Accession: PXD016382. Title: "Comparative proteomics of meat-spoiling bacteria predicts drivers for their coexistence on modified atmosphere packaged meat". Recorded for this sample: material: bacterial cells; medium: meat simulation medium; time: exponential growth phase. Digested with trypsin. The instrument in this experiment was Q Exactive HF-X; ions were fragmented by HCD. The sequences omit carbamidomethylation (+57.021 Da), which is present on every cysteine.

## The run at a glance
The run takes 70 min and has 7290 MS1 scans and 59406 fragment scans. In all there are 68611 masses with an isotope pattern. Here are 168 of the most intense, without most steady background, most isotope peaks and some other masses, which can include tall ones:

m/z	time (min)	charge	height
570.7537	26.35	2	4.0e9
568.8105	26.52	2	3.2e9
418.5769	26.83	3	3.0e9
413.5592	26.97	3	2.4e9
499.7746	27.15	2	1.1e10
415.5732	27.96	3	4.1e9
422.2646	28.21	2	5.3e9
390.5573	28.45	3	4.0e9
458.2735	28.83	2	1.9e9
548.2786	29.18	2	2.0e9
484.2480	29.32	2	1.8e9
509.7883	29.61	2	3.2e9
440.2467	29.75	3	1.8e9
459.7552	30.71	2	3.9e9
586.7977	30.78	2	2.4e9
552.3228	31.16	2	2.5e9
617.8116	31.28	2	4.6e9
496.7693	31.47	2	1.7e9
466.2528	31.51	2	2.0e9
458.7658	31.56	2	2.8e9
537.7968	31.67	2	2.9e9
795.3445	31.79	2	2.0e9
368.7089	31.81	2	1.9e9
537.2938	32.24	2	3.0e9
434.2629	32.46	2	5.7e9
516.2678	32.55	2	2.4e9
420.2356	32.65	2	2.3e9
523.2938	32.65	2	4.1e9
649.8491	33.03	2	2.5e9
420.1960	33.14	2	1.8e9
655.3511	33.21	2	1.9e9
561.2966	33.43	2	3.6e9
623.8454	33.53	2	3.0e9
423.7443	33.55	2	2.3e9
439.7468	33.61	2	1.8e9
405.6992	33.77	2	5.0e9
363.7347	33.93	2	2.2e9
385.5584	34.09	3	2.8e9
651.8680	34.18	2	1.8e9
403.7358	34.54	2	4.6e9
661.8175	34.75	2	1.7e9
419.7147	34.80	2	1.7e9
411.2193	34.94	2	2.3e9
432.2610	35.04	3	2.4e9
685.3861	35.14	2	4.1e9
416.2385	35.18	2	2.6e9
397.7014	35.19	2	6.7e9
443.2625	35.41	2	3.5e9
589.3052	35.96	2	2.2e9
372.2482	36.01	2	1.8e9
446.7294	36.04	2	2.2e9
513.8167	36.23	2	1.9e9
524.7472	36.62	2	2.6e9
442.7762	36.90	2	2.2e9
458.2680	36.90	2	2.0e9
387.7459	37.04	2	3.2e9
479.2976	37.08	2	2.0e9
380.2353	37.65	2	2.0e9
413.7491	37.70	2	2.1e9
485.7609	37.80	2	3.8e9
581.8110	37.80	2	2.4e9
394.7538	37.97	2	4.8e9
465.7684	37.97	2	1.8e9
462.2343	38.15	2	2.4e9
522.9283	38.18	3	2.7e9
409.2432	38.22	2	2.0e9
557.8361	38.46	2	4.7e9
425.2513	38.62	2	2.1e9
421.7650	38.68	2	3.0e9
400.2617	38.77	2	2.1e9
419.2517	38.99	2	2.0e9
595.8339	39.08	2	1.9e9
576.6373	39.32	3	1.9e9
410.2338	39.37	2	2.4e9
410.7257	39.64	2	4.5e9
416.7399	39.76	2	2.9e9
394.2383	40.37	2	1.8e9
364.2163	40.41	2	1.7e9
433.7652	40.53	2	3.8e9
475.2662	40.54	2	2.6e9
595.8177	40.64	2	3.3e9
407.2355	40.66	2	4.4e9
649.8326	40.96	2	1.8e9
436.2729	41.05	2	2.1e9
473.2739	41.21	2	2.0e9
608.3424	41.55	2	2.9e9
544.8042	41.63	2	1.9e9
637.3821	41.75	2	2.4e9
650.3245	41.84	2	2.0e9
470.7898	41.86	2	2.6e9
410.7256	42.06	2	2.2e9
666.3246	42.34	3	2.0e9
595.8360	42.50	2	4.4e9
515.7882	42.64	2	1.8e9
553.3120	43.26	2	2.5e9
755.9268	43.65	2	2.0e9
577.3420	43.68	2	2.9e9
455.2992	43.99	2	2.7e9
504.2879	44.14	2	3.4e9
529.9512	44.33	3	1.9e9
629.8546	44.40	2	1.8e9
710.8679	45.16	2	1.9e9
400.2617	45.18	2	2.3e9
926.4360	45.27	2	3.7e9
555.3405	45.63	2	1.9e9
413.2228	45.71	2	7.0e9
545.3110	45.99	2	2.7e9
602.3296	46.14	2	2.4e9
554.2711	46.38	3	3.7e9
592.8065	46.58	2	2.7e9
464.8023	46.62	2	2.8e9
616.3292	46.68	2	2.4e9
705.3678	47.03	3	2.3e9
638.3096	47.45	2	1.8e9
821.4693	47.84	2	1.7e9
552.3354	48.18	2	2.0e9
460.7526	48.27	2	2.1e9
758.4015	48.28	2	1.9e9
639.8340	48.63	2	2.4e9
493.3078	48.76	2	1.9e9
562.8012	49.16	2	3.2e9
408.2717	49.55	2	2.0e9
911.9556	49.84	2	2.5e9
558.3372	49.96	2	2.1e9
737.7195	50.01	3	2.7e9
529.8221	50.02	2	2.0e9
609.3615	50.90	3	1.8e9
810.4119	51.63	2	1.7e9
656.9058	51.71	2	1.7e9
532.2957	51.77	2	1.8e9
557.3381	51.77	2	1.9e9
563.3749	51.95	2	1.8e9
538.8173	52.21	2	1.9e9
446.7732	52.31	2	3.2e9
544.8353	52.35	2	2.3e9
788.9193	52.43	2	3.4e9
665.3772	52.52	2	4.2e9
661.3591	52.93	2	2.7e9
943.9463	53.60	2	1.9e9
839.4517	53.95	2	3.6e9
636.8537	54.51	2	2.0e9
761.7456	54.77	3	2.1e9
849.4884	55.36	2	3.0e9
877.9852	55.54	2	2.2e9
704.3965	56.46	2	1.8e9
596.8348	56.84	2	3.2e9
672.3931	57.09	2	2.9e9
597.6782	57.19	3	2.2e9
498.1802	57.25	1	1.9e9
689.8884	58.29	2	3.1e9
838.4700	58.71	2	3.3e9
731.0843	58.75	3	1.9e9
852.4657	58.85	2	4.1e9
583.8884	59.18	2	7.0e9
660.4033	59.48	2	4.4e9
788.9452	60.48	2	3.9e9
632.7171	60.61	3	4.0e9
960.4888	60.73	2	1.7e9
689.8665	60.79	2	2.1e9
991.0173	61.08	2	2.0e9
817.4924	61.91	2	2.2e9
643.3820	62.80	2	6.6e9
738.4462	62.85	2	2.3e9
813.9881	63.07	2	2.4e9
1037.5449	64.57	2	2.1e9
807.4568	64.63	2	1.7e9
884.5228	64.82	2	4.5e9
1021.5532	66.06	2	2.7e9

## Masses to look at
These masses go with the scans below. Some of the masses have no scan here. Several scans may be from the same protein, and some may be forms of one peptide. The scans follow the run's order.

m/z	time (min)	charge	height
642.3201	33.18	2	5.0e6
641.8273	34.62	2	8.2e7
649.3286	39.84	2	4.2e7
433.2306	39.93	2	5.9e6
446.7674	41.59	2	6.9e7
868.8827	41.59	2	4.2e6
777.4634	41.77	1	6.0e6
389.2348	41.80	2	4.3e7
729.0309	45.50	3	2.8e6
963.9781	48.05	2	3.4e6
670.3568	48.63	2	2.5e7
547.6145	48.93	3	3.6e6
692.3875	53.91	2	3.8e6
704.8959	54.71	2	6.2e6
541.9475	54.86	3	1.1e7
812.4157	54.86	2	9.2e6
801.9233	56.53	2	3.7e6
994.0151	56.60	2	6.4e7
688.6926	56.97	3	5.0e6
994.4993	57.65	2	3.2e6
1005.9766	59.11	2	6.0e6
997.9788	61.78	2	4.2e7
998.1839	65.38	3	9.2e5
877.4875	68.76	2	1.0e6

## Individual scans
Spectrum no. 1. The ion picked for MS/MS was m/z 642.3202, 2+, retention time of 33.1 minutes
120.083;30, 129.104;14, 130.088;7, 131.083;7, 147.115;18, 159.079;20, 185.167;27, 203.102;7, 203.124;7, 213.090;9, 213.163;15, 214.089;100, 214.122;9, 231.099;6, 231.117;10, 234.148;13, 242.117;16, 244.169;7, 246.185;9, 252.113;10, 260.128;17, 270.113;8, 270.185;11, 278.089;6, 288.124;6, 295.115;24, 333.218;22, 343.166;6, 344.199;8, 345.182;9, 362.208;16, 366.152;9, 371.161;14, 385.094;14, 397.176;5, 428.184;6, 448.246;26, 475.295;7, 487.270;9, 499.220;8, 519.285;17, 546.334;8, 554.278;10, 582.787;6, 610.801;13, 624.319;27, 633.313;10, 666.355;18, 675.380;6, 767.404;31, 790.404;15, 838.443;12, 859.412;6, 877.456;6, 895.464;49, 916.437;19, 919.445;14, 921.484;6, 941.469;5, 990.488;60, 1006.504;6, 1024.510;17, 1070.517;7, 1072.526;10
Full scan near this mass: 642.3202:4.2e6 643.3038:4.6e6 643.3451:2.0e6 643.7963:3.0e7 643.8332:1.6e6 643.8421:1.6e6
Leading candidate: TGTEGATFAN(deam)SVK (almost certain, 99%)
Annotation:
* 147.115 = y1 +K
* 246.185 = y2 +V
* 333.218 = y3 +S
* 448.246 = y4 +N(deam)
* 519.285 = y5 +A
* 666.355 = y6 +F
* 767.404 = y7 +T
* 838.443 = y8 +A
* 895.464 = y9 +G
* 1024.510 = y10 +E
* 159.079 = b2 +TG
* 260.128 = b3 +T
* 129.104 = y1-18
* 130.088 = y1-17
* 877.456 = y9-18
* 1006.504 = y10-18
* 554.278 = y11-18^2
* 582.787 = y12-18^2
* 242.117 = b3-18
* 371.161 = b4-18
* 428.184 = b5-18
* 499.220 = b6-18
* 131.083 = a2
* 633.313 = parent-18^2
* 213.090 = TE-18 internal
* 231.099 = TE internal
* 270.113 = GTE-18 internal
* 288.124 = GTE internal
* 120.083 = immonium F

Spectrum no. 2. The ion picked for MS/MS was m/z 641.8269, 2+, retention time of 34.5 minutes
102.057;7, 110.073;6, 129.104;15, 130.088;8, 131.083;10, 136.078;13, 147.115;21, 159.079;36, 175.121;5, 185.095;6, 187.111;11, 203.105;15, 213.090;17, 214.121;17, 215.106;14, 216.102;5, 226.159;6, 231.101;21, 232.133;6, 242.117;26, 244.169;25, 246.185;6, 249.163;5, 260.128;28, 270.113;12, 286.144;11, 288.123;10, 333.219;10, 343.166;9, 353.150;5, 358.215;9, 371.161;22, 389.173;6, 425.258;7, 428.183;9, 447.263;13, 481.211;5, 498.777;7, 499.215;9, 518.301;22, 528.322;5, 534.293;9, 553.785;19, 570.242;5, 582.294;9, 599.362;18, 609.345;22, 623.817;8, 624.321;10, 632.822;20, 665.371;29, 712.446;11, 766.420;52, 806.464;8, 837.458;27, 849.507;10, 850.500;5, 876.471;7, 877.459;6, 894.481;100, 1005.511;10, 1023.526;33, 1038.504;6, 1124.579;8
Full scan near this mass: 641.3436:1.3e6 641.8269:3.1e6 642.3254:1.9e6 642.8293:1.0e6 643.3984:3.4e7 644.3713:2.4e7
Relative to scan 1, this peptide measures about 0.99 Da lighter. The peaks in common include that scan's b2, b3, y1, y2 and y3. Moved by the same mass: that scan's y4 to 447.263, y5 to 518.301, y6 to 665.371, y7 to 766.420, y8 to 837.458.
Leading candidate: TGTEGATFANSVK (almost certain, 99%)
Annotation:
* 147.115 = y1 +K
* 246.185 = y2 +V
* 333.219 = y3 +S
* 447.263 = y4 +N
* 518.301 = y5 +A
* 665.371 = y6 +F
* 766.420 = y7 +T
* 837.458 = y8 +A
* 894.481 = y9 +G
* 1023.526 = y10 +E
* 1124.579 = y11 +T
* 159.079 = b2 +TG
* 260.128 = b3 +T
* 389.173 = b4 +E
* 129.104 = y1-18
* 130.088 = y1-17
* 876.471 = y9-18
* 877.459 = y9-17
* 1005.511 = y10-18
* 553.785 = y11-18^2
* 582.294 = y12-18^2
* 242.117 = b3-18
* 371.161 = b4-18
* 428.183 = b5-18
* 131.083 = a2
* 232.133 = a3
* 632.822 = parent-18^2
* 187.111 = SV internal
* 203.105 = TE-28 internal
* 213.090 = TE-18 internal
* 231.101 = TE internal
* 270.113 = GTE-18 internal
* 288.123 = GTE internal
* 102.057 = immonium E

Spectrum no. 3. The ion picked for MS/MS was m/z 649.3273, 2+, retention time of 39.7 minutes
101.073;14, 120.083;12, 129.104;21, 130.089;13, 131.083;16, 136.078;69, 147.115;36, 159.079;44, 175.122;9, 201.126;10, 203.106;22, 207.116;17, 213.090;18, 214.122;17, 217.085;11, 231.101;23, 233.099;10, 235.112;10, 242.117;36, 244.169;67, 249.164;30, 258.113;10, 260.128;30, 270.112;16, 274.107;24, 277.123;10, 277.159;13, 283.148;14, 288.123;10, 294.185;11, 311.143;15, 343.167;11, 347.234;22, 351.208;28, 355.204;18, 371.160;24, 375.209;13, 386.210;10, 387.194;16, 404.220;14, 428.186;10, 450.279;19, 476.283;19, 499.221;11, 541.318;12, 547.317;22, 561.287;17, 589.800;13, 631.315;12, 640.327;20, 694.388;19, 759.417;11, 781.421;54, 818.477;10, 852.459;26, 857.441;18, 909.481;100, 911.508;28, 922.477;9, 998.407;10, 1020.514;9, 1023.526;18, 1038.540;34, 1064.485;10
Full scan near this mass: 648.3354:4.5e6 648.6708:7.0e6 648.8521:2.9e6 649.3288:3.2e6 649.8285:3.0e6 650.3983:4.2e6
Leading candidate: TGTEGASFAESIK (almost certain, 99%)
Annotation:
* 147.115 = y1 +K
* 347.234 = y3 +SI
* 476.283 = y4 +E
* 547.317 = y5 +A
* 694.388 = y6 +F
* 781.421 = y7 +S
* 852.459 = y8 +A
* 909.481 = y9 +G
* 159.079 = b2 +TG
* 260.128 = b3 +T
* 129.104 = y1-18
* 130.089 = y1-17
* 1020.514 = y10-18
* 561.287 = y11-18^2
* 589.800 = y12-18^2
* 242.117 = b3-18
* 371.160 = b4-18
* 428.186 = b5-18
* 499.221 = b6-18
* 131.083 = a2
* 640.327 = parent-18^2
* 258.113 = EGA internal
* 270.112 = GTE-18 internal
* 288.123 = GTE internal
* 120.083 = immonium F

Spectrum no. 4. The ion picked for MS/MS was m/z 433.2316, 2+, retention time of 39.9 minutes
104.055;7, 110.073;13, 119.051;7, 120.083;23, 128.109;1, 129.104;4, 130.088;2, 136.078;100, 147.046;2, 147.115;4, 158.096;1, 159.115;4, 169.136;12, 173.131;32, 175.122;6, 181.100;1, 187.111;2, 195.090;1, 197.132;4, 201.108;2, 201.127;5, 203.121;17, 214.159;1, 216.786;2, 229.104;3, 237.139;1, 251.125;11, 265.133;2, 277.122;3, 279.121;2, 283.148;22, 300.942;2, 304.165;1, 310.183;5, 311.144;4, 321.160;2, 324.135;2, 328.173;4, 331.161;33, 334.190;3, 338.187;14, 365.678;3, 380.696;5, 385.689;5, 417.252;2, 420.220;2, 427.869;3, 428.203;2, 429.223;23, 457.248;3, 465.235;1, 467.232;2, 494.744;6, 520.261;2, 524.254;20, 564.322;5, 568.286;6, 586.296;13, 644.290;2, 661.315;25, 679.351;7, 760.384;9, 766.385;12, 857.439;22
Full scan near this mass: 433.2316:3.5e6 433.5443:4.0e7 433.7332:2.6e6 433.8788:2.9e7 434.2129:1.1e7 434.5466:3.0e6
Leading candidate: VSDFLER (highly likely, 90%)
Annotation:
* 175.122 = y1 +R
* 304.165 = y2 +E
* 417.252 = y3 +L
* 564.322 = y4 +F
* 679.351 = y5 +D
* 766.385 = y6 +S
* 187.111 = b2 +VS
* 158.096 = y1-17
* 159.115 = a2
* 120.083 = immonium F

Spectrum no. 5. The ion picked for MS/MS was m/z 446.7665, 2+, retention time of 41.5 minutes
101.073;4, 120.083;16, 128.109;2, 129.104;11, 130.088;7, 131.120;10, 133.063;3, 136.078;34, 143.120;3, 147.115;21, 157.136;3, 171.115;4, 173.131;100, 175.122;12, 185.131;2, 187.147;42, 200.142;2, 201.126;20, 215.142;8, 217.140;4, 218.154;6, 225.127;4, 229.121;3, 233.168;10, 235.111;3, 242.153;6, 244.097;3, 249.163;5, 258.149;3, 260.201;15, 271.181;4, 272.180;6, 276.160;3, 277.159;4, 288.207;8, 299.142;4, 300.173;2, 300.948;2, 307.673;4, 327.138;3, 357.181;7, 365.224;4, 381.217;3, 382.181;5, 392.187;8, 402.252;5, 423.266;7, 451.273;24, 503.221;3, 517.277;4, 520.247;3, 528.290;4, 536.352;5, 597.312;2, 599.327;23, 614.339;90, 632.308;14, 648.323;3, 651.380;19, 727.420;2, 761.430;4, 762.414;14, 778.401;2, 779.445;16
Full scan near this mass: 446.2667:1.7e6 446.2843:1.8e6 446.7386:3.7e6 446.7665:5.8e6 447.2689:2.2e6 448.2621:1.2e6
Leading candidate: IQDLYLK (almost certain, 99%)
Annotation:
* 147.115 = y1 +K
* 260.201 = y2 +L
* 423.266 = y3 +Y
* 536.352 = y4 +L
* 651.380 = y5 +D
* 779.445 = y6 +Q
* 242.153 = b2 +IQ
* 357.181 = b3 +D
* 129.104 = y1-18
* 130.088 = y1-17
* 761.430 = y6-18
* 762.414 = y6-17
* 381.217 = y6-18^2
* 225.127 = b2-17
* 392.187 = DLY internal
* 520.247 = QDLY internal
* 101.073 = immonium Q
* 136.078 = immonium Y

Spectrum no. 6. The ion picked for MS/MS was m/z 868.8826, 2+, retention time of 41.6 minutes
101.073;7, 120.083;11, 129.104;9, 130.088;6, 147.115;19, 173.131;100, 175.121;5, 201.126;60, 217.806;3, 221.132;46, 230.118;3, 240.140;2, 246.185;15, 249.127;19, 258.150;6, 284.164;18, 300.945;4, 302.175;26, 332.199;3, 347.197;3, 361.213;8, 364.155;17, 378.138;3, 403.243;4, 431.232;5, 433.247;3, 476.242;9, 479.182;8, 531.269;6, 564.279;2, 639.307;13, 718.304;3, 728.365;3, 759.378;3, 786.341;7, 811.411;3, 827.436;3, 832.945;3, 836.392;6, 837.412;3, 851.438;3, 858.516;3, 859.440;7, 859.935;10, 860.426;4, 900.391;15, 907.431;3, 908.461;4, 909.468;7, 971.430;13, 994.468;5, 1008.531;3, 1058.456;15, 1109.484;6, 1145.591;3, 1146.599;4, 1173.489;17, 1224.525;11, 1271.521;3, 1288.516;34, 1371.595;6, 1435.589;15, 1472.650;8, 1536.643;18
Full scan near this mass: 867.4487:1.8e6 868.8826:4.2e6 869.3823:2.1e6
Leading candidate: TVTFDDSANM(ox)YDDVK (almost certain, 99%)
Annotation:
* 147.115 = y1 +K
* 246.185 = y2 +V
* 361.213 = y3 +D
* 476.242 = y4 +D
* 639.307 = y5 +Y
* 786.341 = y6 +M(ox)
* 900.391 = y7 +N
* 971.430 = y8 +A
* 1058.456 = y9 +S
* 1173.489 = y10 +D
* 1288.516 = y11 +D
* 1435.589 = y12 +F
* 718.304 = y12^2
* 1536.643 = y13 +T
* 201.126 = b2 +TV
* 302.175 = b3 +T
* 564.279 = b5 +FD
* 129.104 = y1-18
* 130.088 = y1-17
* 836.392 = y7-64
* 907.431 = y8-64
* 994.468 = y9-64
* 1109.484 = y10-64
* 1224.525 = y11-64
* 1371.595 = y12-64
* 284.164 = b3-18
* 431.232 = b4-18
* 173.131 = a2
* 221.132 = TF-28 internal
* 249.127 = TF internal
* 364.155 = TFD internal
* 479.182 = TFDD internal
* 120.083 = immonium F

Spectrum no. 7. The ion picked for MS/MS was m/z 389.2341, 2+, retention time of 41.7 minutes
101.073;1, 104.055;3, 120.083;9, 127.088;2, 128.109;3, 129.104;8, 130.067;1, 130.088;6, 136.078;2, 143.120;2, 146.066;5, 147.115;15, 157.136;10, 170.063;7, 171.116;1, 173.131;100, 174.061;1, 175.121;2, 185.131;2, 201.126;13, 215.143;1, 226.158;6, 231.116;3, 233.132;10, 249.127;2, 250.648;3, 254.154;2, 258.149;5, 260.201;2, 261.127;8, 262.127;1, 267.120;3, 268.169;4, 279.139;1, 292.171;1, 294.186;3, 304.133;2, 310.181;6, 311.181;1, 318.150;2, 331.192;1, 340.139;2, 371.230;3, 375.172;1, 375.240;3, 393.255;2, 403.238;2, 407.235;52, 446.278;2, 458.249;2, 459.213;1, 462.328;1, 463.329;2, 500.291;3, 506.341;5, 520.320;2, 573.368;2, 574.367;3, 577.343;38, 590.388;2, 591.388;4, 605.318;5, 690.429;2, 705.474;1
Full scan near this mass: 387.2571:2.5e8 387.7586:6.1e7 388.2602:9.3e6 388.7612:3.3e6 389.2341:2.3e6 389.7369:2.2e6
Leading candidate: SLGLPYK (almost certain, 99%)
Annotation:
* 147.115 = y1 +K
* 310.181 = y2 +Y
* 407.235 = y3 +P
* 520.320 = y4 +L
* 577.343 = y5 +G
* 690.429 = y6 +L
* 201.126 = b2 +SL
* 258.149 = b3 +G
* 129.104 = y1-18
* 130.088 = y1-17
* 292.171 = y2-18
* 173.131 = a2
* 143.120 = LG-28 internal
* 171.116 = LG internal
* 233.132 = PY-28 internal
* 261.127 = PY internal
* 268.169 = GLP internal
* 136.078 = immonium Y

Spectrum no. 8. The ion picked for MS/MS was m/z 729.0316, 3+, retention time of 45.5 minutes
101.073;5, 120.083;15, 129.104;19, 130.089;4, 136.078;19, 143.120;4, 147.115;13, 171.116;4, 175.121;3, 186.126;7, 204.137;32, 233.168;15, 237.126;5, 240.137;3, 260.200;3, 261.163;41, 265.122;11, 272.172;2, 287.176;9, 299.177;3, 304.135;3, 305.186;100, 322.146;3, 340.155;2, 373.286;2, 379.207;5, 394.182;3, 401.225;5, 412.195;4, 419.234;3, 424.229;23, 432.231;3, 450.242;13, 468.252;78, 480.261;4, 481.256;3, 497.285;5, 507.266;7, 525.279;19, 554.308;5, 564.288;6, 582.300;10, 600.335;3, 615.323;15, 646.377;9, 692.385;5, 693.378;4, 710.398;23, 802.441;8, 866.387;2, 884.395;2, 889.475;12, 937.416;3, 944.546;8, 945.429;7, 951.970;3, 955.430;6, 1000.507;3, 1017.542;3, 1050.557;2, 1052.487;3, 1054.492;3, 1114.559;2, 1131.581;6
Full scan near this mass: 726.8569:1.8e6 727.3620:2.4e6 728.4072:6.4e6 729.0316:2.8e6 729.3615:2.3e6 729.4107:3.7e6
Leading candidate: EKGN(deam)SYGFAVNQSGNEELLK (highly likely, 85%); none of these (less likely, 15%)
Annotation:
* 147.115 = y1 +K
* 260.200 = y2 +L
* 373.286 = y3 +L
* 802.441 = y7
* 889.475 = y8 +S
* 1017.542 = y9 +Q
* 1131.581 = y10 +N
* 884.395 = b8
* 955.430 = b9 +A
* 1054.492 = b10 +V
* 129.104 = y1-18
* 130.089 = y1-17
* 1000.507 = y9-17
* 1114.559 = y10-17
* 240.137 = b2-18
* 866.387 = b8-18
* 937.416 = b9-18
* 287.176 = a3
* 101.073 = immonium Q
* 120.083 = immonium F
* 136.078 = immonium Y

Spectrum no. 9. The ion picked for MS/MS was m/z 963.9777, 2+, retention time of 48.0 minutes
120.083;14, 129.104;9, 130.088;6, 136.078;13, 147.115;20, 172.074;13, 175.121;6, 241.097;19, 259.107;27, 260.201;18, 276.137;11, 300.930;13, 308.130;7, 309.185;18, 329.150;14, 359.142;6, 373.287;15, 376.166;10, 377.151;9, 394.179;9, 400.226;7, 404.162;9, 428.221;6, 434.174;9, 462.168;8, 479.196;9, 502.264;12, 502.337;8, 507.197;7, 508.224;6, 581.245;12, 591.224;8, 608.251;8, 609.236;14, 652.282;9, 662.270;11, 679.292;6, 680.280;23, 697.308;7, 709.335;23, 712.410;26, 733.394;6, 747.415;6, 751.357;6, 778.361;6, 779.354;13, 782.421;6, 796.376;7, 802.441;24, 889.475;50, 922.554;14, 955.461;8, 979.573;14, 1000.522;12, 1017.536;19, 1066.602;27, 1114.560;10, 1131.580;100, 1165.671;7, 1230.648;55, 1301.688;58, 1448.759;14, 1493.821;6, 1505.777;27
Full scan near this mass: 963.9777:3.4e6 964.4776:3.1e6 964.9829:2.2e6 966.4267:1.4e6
Relative to scan 8, the neutral mass is about 258.13 Da lighter. Recurring here: scan 8's y1, y2, y3, y7, y8, y9 and y10. Moved by the same mass: scan 8's b9 to 697.308 (b7 here), b10 to 796.376 (b8 here).
Leading candidate: GNSYGFAVNQSGNEELLK (almost certain, 99%)
Annotation:
* 147.115 = y1 +K
* 260.201 = y2 +L
* 373.287 = y3 +L
* 802.441 = y7
* 889.475 = y8 +S
* 1017.536 = y9 +Q
* 1131.580 = y10 +N
* 1230.648 = y11 +V
* 1301.688 = y12 +A
* 1448.759 = y13 +F
* 1505.777 = y14 +G
* 172.074 = b2 +GN
* 259.107 = b3 +S
* 479.196 = b5 +YG
* 697.308 = b7 +FA
* 796.376 = b8 +V
* 129.104 = y1-18
* 130.088 = y1-17
* 1114.560 = y10-17
* 241.097 = b3-18
* 404.162 = b4-18
* 462.168 = b5-17
* 608.251 = b6-18
* 609.236 = b6-17
* 679.292 = b7-18
* 680.280 = b7-17
* 778.361 = b8-18
* 779.354 = b8-17
* 955.461 = parent-17^2
* 276.137 = GFA internal
* 308.130 = SYG internal
* 120.083 = immonium F
* 136.078 = immonium Y

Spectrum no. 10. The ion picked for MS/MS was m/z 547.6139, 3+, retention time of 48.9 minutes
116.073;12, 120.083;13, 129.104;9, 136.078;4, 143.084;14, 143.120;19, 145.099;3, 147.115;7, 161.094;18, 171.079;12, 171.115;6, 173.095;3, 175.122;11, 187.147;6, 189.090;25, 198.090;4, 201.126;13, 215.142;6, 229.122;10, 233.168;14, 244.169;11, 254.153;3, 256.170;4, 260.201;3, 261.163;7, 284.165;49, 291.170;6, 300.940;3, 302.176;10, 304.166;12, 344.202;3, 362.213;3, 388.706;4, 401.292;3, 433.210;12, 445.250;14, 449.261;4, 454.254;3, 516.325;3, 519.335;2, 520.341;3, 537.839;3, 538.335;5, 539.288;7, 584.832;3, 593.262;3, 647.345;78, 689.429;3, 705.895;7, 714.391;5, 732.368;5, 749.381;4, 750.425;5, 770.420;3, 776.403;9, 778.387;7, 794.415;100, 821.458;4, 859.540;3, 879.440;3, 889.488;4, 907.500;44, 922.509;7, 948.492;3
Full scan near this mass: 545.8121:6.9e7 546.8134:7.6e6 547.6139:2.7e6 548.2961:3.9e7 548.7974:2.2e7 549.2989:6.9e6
Leading candidate: DKGEYVGIDM(ox)DLLR via the M+1 peak (about even, 55%); none of these (about even, 45%)
Annotation:
* 175.122 = y1 +R
* 401.292 = y3 +LL
* 516.325 = y4 +D
* 778.387 = y6 +DM(ox)
* 948.492 = y8 +GI
* 593.262 = b5
* 714.391 = y6-64
* 136.078 = immonium Y

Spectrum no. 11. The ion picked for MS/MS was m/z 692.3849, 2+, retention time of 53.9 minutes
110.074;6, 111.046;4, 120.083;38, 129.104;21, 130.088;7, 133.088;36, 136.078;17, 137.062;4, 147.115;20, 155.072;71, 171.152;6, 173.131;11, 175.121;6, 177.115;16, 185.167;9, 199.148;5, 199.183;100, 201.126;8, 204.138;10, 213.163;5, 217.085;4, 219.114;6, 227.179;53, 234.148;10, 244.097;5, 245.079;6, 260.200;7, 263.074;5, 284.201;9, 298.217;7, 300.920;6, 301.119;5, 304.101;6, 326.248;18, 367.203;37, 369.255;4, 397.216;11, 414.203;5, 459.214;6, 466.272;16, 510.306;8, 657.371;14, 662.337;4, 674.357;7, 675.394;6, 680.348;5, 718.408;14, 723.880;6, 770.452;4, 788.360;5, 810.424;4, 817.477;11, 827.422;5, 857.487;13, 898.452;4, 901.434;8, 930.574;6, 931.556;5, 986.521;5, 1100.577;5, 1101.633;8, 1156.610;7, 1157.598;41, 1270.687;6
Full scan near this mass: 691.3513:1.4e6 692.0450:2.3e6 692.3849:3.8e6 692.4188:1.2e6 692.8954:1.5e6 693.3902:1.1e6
Leading candidate: ILGNESIFLYSK (highly likely, 90%)
Annotation:
* 147.115 = y1 +K
* 234.148 = y2 +S
* 397.216 = y3 +Y
* 657.371 = y5 +FL
* 770.452 = y6 +I
* 857.487 = y7 +S
* 1100.577 = y9 +NE
* 1157.598 = y10 +G
* 1270.687 = y11 +L
* 227.179 = b2 +IL
* 284.201 = b3 +G
* 129.104 = y1-18
* 130.088 = y1-17
* 199.183 = a2
* 173.131 = SI-28 internal
* 201.126 = SI internal
* 217.085 = ES internal
* 244.097 = NE internal
* 301.119 = GNE internal
* 414.203 = LGNE internal
* 120.083 = immonium F
* 136.078 = immonium Y

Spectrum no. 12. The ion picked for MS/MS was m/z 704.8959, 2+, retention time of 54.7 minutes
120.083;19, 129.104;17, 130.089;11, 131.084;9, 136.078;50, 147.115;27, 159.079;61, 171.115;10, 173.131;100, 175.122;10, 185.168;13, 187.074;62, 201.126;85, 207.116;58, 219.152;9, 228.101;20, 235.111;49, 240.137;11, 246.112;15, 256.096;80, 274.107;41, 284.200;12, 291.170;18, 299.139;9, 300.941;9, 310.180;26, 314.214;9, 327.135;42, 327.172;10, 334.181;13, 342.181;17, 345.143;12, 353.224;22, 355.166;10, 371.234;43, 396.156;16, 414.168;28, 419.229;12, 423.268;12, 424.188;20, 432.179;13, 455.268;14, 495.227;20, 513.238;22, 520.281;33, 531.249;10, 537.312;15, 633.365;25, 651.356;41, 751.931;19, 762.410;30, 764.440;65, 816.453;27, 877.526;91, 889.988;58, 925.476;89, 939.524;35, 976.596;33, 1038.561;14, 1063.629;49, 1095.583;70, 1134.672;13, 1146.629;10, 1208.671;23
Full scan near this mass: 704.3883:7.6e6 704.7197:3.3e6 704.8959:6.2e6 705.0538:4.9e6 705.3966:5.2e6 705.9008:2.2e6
Leading candidate: SIIGIYELTQSGK (almost certain, 99%)
Annotation:
* 147.115 = y1 +K
* 291.170 = y3 +SG
* 419.229 = y4 +Q
* 520.281 = y5 +T
* 633.365 = y6 +L
* 762.410 = y7 +E
* 925.476 = y8 +Y
* 1038.561 = y9 +I
* 1095.583 = y10 +G
* 1208.671 = y11 +I
* 201.126 = b2 +SI
* 314.214 = b3 +I
* 371.234 = b4 +G
* 129.104 = y1-18
* 130.089 = y1-17
* 353.224 = b4-18
* 173.131 = a2
* 284.200 = IIG internal
* 334.181 = GIY internal
* 136.078 = immonium Y
Likely co-fragmented peptide: DASASVILNNLYK [z=2] - b2 187.074, b3 274.107, y2 310.180, b4 345.143, y3 423.268, b5 432.179, b6 531.249, y4 537.312, y5 651.356, y6 764.440, y7 877.526, y8 976.596, y9 1063.629, y10 1134.672

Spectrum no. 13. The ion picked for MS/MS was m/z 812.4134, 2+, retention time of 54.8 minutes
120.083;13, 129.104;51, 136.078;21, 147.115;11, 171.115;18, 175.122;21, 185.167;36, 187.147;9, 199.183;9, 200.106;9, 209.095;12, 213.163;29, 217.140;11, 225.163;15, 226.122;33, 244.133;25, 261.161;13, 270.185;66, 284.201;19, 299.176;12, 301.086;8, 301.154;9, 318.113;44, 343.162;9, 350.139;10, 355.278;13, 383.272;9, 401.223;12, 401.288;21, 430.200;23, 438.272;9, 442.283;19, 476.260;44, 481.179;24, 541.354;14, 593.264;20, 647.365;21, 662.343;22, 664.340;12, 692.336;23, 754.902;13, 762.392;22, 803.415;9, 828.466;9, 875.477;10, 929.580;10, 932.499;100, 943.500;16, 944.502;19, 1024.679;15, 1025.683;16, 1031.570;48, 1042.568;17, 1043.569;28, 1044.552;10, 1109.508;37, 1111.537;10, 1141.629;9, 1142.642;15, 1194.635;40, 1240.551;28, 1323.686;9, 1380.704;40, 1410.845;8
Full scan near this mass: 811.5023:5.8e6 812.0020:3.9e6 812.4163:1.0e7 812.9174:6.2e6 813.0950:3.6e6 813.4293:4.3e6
Leading candidate: DKGEYVGIDMDLLR (highly likely, 90%)
Annotation:
* 175.122 = y1 +R
* 647.365 = y5
* 762.392 = y6 +D
* 875.477 = y7 +I
* 932.499 = y8 +G
* 1031.570 = y9 +V
* 1194.635 = y10 +Y
* 1323.686 = y11 +E
* 662.343 = y11^2
* 1380.704 = y12 +G
* 754.902 = y13^2 +K
* 244.133 = b2 +DK
* 301.154 = b3 +G
* 430.200 = b4 +E
* 593.264 = b5 +Y
* 692.336 = b6 +V
* 226.122 = b2-18
* 664.340 = a6
* 803.415 = parent-18^2
* 270.185 = VGI internal
* 350.139 = GEY internal
* 136.078 = immonium Y

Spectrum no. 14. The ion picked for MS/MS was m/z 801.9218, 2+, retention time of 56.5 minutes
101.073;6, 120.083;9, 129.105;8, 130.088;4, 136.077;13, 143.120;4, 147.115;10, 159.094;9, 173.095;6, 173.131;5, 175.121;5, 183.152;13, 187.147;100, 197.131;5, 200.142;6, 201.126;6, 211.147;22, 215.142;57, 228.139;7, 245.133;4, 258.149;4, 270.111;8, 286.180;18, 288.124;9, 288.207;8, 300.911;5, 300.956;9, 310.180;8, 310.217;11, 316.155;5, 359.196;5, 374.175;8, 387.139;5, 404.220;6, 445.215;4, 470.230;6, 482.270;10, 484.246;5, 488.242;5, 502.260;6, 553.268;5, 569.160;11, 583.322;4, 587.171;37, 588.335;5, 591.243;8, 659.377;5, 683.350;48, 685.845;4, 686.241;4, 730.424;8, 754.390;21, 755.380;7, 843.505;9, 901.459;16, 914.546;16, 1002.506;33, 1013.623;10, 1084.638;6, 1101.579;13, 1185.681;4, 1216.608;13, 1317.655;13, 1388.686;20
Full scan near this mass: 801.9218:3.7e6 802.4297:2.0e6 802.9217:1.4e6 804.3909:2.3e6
Leading candidate: TIATDVTFAPFEYK (almost certain, 99%)
Annotation:
* 147.115 = y1 +K
* 310.180 = y2 +Y
* 683.350 = y5 +PFE
* 754.390 = y6 +A
* 901.459 = y7 +F
* 1002.506 = y8 +T
* 1101.579 = y9 +V
* 1216.608 = y10 +D
* 1317.655 = y11 +T
* 1388.686 = y12 +A
* 215.142 = b2 +TI
* 286.180 = b3 +A
* 502.260 = b5 +TD
* 129.105 = y1-18
* 130.088 = y1-17
* 685.845 = y12-18^2
* 197.131 = b2-18
* 484.246 = b5-18
* 583.322 = b6-18
* 187.147 = a2
* 173.095 = AT internal
* 173.131 = VT-28 internal
* 201.126 = VT internal
* 245.133 = PF internal
* 270.111 = ATD-18 internal
* 288.124 = ATD internal
* 316.155 = TDV internal
* 374.175 = PFE internal
* 445.215 = APFE internal
* 120.083 = immonium F
* 136.077 = immonium Y

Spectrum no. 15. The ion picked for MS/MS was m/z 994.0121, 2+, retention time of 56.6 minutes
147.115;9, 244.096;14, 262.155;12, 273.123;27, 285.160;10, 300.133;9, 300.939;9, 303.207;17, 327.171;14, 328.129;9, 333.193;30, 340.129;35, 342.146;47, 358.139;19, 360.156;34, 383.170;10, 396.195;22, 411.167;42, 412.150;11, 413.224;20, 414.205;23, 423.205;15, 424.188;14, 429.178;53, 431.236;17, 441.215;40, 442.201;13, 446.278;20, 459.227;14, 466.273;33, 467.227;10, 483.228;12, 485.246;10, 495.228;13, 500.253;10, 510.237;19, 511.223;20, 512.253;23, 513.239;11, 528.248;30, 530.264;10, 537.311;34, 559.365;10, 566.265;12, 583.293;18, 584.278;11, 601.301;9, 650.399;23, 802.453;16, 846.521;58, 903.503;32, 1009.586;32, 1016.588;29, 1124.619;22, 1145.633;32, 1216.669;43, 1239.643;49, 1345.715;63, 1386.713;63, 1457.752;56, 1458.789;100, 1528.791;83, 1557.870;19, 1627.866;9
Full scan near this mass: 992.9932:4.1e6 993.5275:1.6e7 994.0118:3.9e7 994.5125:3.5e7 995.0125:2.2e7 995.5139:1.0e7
Leading candidate: TGNSVAAFDDYPVLAYGVK (almost certain, 99%)
Annotation:
* 147.115 = y1 +K
* 303.207 = y3 +GV
* 466.273 = y4 +Y
* 537.311 = y5 +A
* 650.399 = y6 +L
* 846.521 = y8 +PV
* 1009.586 = y9 +Y
* 1124.619 = y10 +D
* 1239.643 = y11 +D
* 1386.713 = y12 +F
* 1457.752 = y13 +A
* 1528.791 = y14 +A
* 1627.866 = y15 +V
* 273.123 = b3 +TGN
* 360.156 = b4 +S
* 459.227 = b5 +V
* 530.264 = b6 +A
* 601.301 = b7 +A
* 342.146 = b4-18
* 441.215 = b5-18
* 442.201 = b5-17
* 512.253 = b6-18
* 513.239 = b6-17
* 583.293 = b7-18
* 584.278 = b7-17

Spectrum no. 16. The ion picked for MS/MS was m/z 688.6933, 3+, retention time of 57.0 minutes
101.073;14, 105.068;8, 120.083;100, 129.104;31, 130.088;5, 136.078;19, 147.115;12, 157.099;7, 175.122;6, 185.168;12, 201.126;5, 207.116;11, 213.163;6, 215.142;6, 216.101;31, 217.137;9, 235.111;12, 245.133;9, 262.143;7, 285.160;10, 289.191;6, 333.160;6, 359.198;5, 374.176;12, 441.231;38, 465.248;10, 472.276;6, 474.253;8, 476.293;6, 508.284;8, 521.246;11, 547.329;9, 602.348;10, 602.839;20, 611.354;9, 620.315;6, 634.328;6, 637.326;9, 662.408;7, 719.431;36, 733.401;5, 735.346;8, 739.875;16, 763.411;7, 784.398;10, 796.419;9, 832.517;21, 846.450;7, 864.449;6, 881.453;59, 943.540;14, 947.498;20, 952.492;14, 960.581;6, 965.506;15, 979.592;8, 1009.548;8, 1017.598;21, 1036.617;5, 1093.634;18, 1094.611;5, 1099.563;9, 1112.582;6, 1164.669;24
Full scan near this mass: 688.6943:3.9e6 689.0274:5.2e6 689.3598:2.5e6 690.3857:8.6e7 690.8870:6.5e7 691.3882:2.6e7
Leading candidate: KYAIATDTTFAPFEFVDK (almost certain, 99%)
Annotation:
* 147.115 = y1 +K
* 262.143 = y2 +D
* 508.284 = y4 +FV
* 637.326 = y5 +E
* 784.398 = y6 +F
* 881.453 = y7 +P
* 441.231 = y7^2
* 952.492 = y8 +A
* 1099.563 = y9 +F
* 476.293 = b4
* 547.329 = b5 +A
* 763.411 = b7 +TD
* 864.449 = b8 +T
* 965.506 = b9 +T
* 1112.582 = b10 +F
* 129.104 = y1-18
* 130.088 = y1-17
* 846.450 = b8-18
* 947.498 = b9-18
* 474.253 = b9-18^2
* 207.116 = YA-28 internal
* 217.137 = PF-28 internal
* 235.111 = YA internal
* 245.133 = PF internal
* 374.176 = PFE internal
* 521.246 = PFEF internal
* 620.315 = PFEFV internal
* 735.346 = PFEFVD internal
* 120.083 = immonium F
* 136.078 = immonium Y
Likely co-fragmented peptide: DGFDPIVGFAPDK [z=2] - y3 359.198, y6 634.328, y7 733.401, y9 943.540

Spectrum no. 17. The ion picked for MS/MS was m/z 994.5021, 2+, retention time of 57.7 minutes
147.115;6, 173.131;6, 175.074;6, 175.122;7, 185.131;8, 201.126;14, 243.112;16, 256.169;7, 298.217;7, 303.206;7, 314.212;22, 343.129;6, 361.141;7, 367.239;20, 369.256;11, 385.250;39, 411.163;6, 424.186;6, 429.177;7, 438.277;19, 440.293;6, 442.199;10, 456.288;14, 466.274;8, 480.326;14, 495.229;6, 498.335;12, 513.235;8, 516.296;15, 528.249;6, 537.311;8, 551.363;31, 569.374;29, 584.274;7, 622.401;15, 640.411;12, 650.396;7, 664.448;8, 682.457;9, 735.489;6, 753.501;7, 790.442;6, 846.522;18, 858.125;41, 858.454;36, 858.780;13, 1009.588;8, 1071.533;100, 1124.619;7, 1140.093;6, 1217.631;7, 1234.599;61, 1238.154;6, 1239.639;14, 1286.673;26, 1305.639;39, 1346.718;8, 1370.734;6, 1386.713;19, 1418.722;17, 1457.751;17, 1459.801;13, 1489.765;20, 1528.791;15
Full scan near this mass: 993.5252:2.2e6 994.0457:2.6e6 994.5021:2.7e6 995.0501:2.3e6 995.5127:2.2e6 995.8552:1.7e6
Relative to scan 15, the neutral mass is about 0.98 Da heavier. Shared peaks include that scan's y6, y8, y9, y10, y11, y12, y13 and y14. Moved by the same mass: scan 15's b4 to 361.141.
Leading candidate: TGN(deam)SVAAFDDYPVLAYGVK (highly likely, 95%)
Annotation:
* 147.115 = y1 +K
* 303.206 = y3 +GV
* 466.274 = y4 +Y
* 537.311 = y5 +A
* 650.396 = y6 +L
* 846.522 = y8 +PV
* 1009.588 = y9 +Y
* 1124.619 = y10 +D
* 1239.639 = y11 +D
* 1386.713 = y12 +F
* 1457.751 = y13 +A
* 1528.791 = y14 +A
* 361.141 = b4
* 343.129 = b4-18
* 442.199 = b5-18
* 513.235 = b6-18
* 584.274 = b7-18

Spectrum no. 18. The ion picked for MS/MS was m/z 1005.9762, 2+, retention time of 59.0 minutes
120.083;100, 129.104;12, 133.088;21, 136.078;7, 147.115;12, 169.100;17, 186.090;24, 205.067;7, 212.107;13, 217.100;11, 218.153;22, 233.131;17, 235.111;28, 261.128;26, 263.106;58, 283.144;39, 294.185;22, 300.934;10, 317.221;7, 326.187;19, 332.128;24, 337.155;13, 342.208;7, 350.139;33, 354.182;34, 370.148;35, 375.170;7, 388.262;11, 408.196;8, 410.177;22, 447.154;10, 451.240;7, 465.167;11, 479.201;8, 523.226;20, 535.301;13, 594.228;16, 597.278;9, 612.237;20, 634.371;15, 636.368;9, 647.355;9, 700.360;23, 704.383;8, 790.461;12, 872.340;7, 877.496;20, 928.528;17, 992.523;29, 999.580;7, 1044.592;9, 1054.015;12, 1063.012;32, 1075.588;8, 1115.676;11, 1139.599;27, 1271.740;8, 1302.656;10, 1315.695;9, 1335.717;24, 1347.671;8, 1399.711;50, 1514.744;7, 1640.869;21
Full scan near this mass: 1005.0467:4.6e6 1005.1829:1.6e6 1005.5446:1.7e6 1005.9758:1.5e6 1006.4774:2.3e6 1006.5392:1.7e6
Leading candidate: FDFSDPYFDSGVVM(ox)AVAK (almost certain, 99%)
Annotation:
* 147.115 = y1 +K
* 218.153 = y2 +A
* 317.221 = y3 +V
* 388.262 = y4 +A
* 535.301 = y5 +M(ox)
* 634.371 = y6 +V
* 790.461 = y8 +GV
* 877.496 = y9 +S
* 992.523 = y10 +D
* 1139.599 = y11 +F
* 1302.656 = y12 +Y
* 1399.711 = y13 +P
* 700.360 = y13^2
* 1514.744 = y14 +D
* 263.106 = b2 +FD
* 410.177 = b3 +F
* 612.237 = b5 +SD
* 129.104 = y1-18
* 928.528 = y10-64
* 1075.588 = y11-64
* 1335.717 = y13-64
* 479.201 = b4-18
* 594.228 = b5-18
* 235.111 = a2
* 233.131 = PY-28 internal
* 261.128 = PY internal
* 332.128 = DFS-18 internal
* 350.139 = DFS internal
* 408.196 = PYF internal
* 465.167 = DFSD internal
* 523.226 = DPYF internal
* 120.083 = immonium F
* 136.078 = immonium Y

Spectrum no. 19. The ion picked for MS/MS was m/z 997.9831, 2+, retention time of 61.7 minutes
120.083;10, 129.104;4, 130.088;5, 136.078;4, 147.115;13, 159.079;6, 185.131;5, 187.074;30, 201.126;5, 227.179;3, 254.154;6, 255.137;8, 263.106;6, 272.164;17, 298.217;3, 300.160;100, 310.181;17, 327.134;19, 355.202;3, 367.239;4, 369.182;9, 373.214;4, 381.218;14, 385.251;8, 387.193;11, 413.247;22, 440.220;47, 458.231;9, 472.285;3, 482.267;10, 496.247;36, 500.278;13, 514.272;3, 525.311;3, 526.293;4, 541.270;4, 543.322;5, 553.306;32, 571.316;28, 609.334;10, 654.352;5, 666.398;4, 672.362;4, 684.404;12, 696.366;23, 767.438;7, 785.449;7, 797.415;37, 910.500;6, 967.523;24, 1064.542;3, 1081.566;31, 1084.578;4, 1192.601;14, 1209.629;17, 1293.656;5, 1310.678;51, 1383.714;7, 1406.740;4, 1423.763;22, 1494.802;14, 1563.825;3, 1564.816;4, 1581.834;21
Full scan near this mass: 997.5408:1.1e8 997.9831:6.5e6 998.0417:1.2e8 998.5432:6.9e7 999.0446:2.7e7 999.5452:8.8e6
Compared with scan 18, this peptide measures about 15.99 Da lighter. Shared peaks include scan 18's b2 and y1. Shifted by that mass: scan 18's y13 to 1383.714.
Leading candidate: FDFSDPYFDSGVVMAVAK (about even, 60%); none of these (about even, 40%)
Annotation:
* 147.115 = y1 +K
* 1383.714 = y13
* 263.106 = b2 +FD
* 130.088 = y1-17
* 201.126 = y2-17
* 120.083 = immonium F
* 136.078 = immonium Y

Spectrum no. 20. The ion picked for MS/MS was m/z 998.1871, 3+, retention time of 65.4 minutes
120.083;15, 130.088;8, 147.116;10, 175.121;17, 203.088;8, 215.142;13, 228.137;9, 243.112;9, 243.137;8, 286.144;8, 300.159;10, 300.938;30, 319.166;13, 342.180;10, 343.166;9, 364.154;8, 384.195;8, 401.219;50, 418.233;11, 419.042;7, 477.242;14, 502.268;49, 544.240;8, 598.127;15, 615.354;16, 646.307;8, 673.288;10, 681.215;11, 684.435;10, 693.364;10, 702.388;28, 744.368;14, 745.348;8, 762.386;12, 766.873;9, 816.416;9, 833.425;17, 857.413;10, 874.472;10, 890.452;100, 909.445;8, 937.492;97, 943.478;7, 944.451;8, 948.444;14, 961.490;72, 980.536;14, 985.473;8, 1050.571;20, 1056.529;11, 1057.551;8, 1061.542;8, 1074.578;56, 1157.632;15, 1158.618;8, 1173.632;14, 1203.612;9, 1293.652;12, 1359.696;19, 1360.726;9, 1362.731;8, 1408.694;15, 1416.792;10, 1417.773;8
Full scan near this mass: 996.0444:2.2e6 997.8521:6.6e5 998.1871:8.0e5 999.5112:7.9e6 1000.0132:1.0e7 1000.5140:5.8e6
Leading candidate: SVGFNSAVQALESNQVDAVIAGMSITPER via the M+2 peak (highly likely, 90%)
Annotation:
* 175.121 = y1 +R
* 401.219 = y3 +PE
* 502.268 = y4 +T
* 615.354 = y5 +I
* 702.388 = y6 +S
* 833.425 = y7 +M
* 1173.632 = y11
* 1359.696 = y13 +DA
* 762.386 = b8
* 890.452 = b9 +Q
* 961.490 = b10 +A
* 1074.578 = b11 +L
* 1203.612 = b12 +E
* 384.195 = y3-17
* 816.416 = y7-17
* 744.368 = b8-18
* 745.348 = b8-17
* 943.478 = b10-18
* 944.451 = b10-17
* 1057.551 = b11-17
* 215.142 = IT internal
* 228.137 = VQ internal
* 243.112 = NQ internal
* 243.137 = LE internal
* 286.144 = VDA internal
* 342.180 = NQV internal
* 343.166 = QVD internal
* 120.083 = immonium F

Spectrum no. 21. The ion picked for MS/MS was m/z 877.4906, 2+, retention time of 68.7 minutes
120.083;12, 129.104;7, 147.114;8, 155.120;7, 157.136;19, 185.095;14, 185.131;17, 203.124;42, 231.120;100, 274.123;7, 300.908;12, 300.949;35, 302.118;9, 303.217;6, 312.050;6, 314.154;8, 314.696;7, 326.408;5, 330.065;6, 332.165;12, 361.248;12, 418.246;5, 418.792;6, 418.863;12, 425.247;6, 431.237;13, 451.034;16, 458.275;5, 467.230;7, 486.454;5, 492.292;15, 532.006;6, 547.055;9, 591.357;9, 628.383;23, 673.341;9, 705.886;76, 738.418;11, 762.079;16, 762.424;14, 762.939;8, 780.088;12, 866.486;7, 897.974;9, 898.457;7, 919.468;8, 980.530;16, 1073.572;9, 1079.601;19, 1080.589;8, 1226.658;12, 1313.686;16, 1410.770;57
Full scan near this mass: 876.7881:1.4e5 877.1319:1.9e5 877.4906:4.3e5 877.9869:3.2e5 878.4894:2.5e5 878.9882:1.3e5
Leading candidate: VMIPSFVNQFVMTLK (highly likely, 90%)
Annotation:
* 147.114 = y1 +K
* 361.248 = y3 +TL
* 492.292 = y4 +M
* 591.357 = y5 +V
* 738.418 = y6 +F
* 866.486 = y7 +Q
* 980.530 = y8 +N
* 1079.601 = y9 +V
* 1226.658 = y10 +F
* 1313.686 = y11 +S
* 1410.770 = y12 +P
* 705.886 = y12^2
* 762.424 = y13^2 +I
* 231.120 = b2 +VM
* 129.104 = y1-18
* 203.124 = a2
* 185.095 = PS internal
* 314.154 = PSF-18 internal
* 332.165 = PSF internal
* 673.341 = PSFVNQ internal
* 120.083 = immonium F

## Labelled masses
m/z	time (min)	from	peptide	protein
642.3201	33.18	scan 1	TGTEGATFAN(deam)SVK	Glutamine ABC transporter substrate-binding protein GlnH (A0A1D2L6T5)
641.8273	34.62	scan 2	TGTEGATFANSVK	Glutamine ABC transporter substrate-binding protein GlnH (A0A1D2L6T5)
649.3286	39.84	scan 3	TGTEGASFAESIK	Glutamine ABC transporter substrate-binding protein GlnH (A0A1D2L6T5)
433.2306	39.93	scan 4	VSDFLER	Glutamine ABC transporter substrate-binding protein GlnH (A0A1D2L6T5)
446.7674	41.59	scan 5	IQDLYLK	Glutamine ABC transporter substrate-binding protein GlnH (A0A1D2L6T5)
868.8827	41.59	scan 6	TVTFDDSANM(ox)YDDVK	Glutamine ABC transporter substrate-binding protein GlnH (A0A1D2L6T5)
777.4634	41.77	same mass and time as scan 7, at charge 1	SLGLPYK	Glutamine ABC transporter substrate-binding protein GlnH (A0A1D2L6T5)
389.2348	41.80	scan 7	SLGLPYK	Glutamine ABC transporter substrate-binding protein GlnH (A0A1D2L6T5)
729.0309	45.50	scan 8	EKGN(deam)SYGFAVNQSGNEELLK	Glutamine ABC transporter substrate-binding protein GlnH (A0A1D2L6T5)
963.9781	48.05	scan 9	GNSYGFAVNQSGNEELLK	Glutamine ABC transporter substrate-binding protein GlnH (A0A1D2L6T5)
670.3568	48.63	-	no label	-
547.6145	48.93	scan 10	DKGEYVGIDM(ox)DLLR via the M+1 peak (uncertain)	Glutamine ABC transporter substrate-binding protein GlnH (A0A1D2L6T5), if the peptide is right
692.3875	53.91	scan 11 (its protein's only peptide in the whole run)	ILGNESIFLYSK	Putative bacitracin export permease protein BceB (A0A2X0RWM5) (rests on one peptide)
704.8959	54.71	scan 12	SIIGIYELTQSGK	Glutamine ABC transporter substrate-binding protein GlnH (A0A1D2L6T5)
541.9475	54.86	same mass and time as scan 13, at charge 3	DKGEYVGIDMDLLR	Glutamine ABC transporter substrate-binding protein GlnH (A0A1D2L6T5)
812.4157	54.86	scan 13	DKGEYVGIDMDLLR	Glutamine ABC transporter substrate-binding protein GlnH (A0A1D2L6T5)
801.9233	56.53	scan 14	TIATDVTFAPFEYK	Glutamine ABC transporter substrate-binding protein GlnH (A0A1D2L6T5)
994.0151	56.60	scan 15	TGNSVAAFDDYPVLAYGVK	Glutamine ABC transporter substrate-binding protein GlnH (A0A1D2L6T5)
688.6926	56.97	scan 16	KYAIATDTTFAPFEFVDK	Glutamine ABC transporter substrate-binding protein GlnH (A0A1D2L6T5)
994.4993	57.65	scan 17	TGN(deam)SVAAFDDYPVLAYGVK	Glutamine ABC transporter substrate-binding protein GlnH (A0A1D2L6T5)
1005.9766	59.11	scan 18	FDFSDPYFDSGVVM(ox)AVAK	Glutamine ABC transporter substrate-binding protein GlnH (A0A1D2L6T5)
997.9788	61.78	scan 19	FDFSDPYFDSGVVMAVAK (uncertain)	Glutamine ABC transporter substrate-binding protein GlnH (A0A1D2L6T5), if the peptide is right
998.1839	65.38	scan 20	SVGFNSAVQALESNQVDAVIAGMSITPER via the M+2 peak	Glutamine ABC transporter substrate-binding protein GlnH (A0A1D2L6T5)
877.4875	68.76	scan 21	VMIPSFVNQFVMTLK	Glutamine ABC transporter substrate-binding protein GlnH (A0A1D2L6T5)

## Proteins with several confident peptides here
- Scans 1, 2, 3, 4, 5, 6, 7, 8, 9, 12, 13, 14, 15, 16, 17, 18, 20 and 21: 16 peptides of Glutamine ABC transporter substrate-binding protein GlnH (BTBSAS_90038, A0A1D2L6T5). These scans cover residues 36-63, 146-158, 165-198, 210-229, 269-286, 313-341, 345-362, 382-394, 483-489, 623-629, 643-657, 663-675 and 705-711 of its 720 residues. Scans 10 and 19 may belong here too.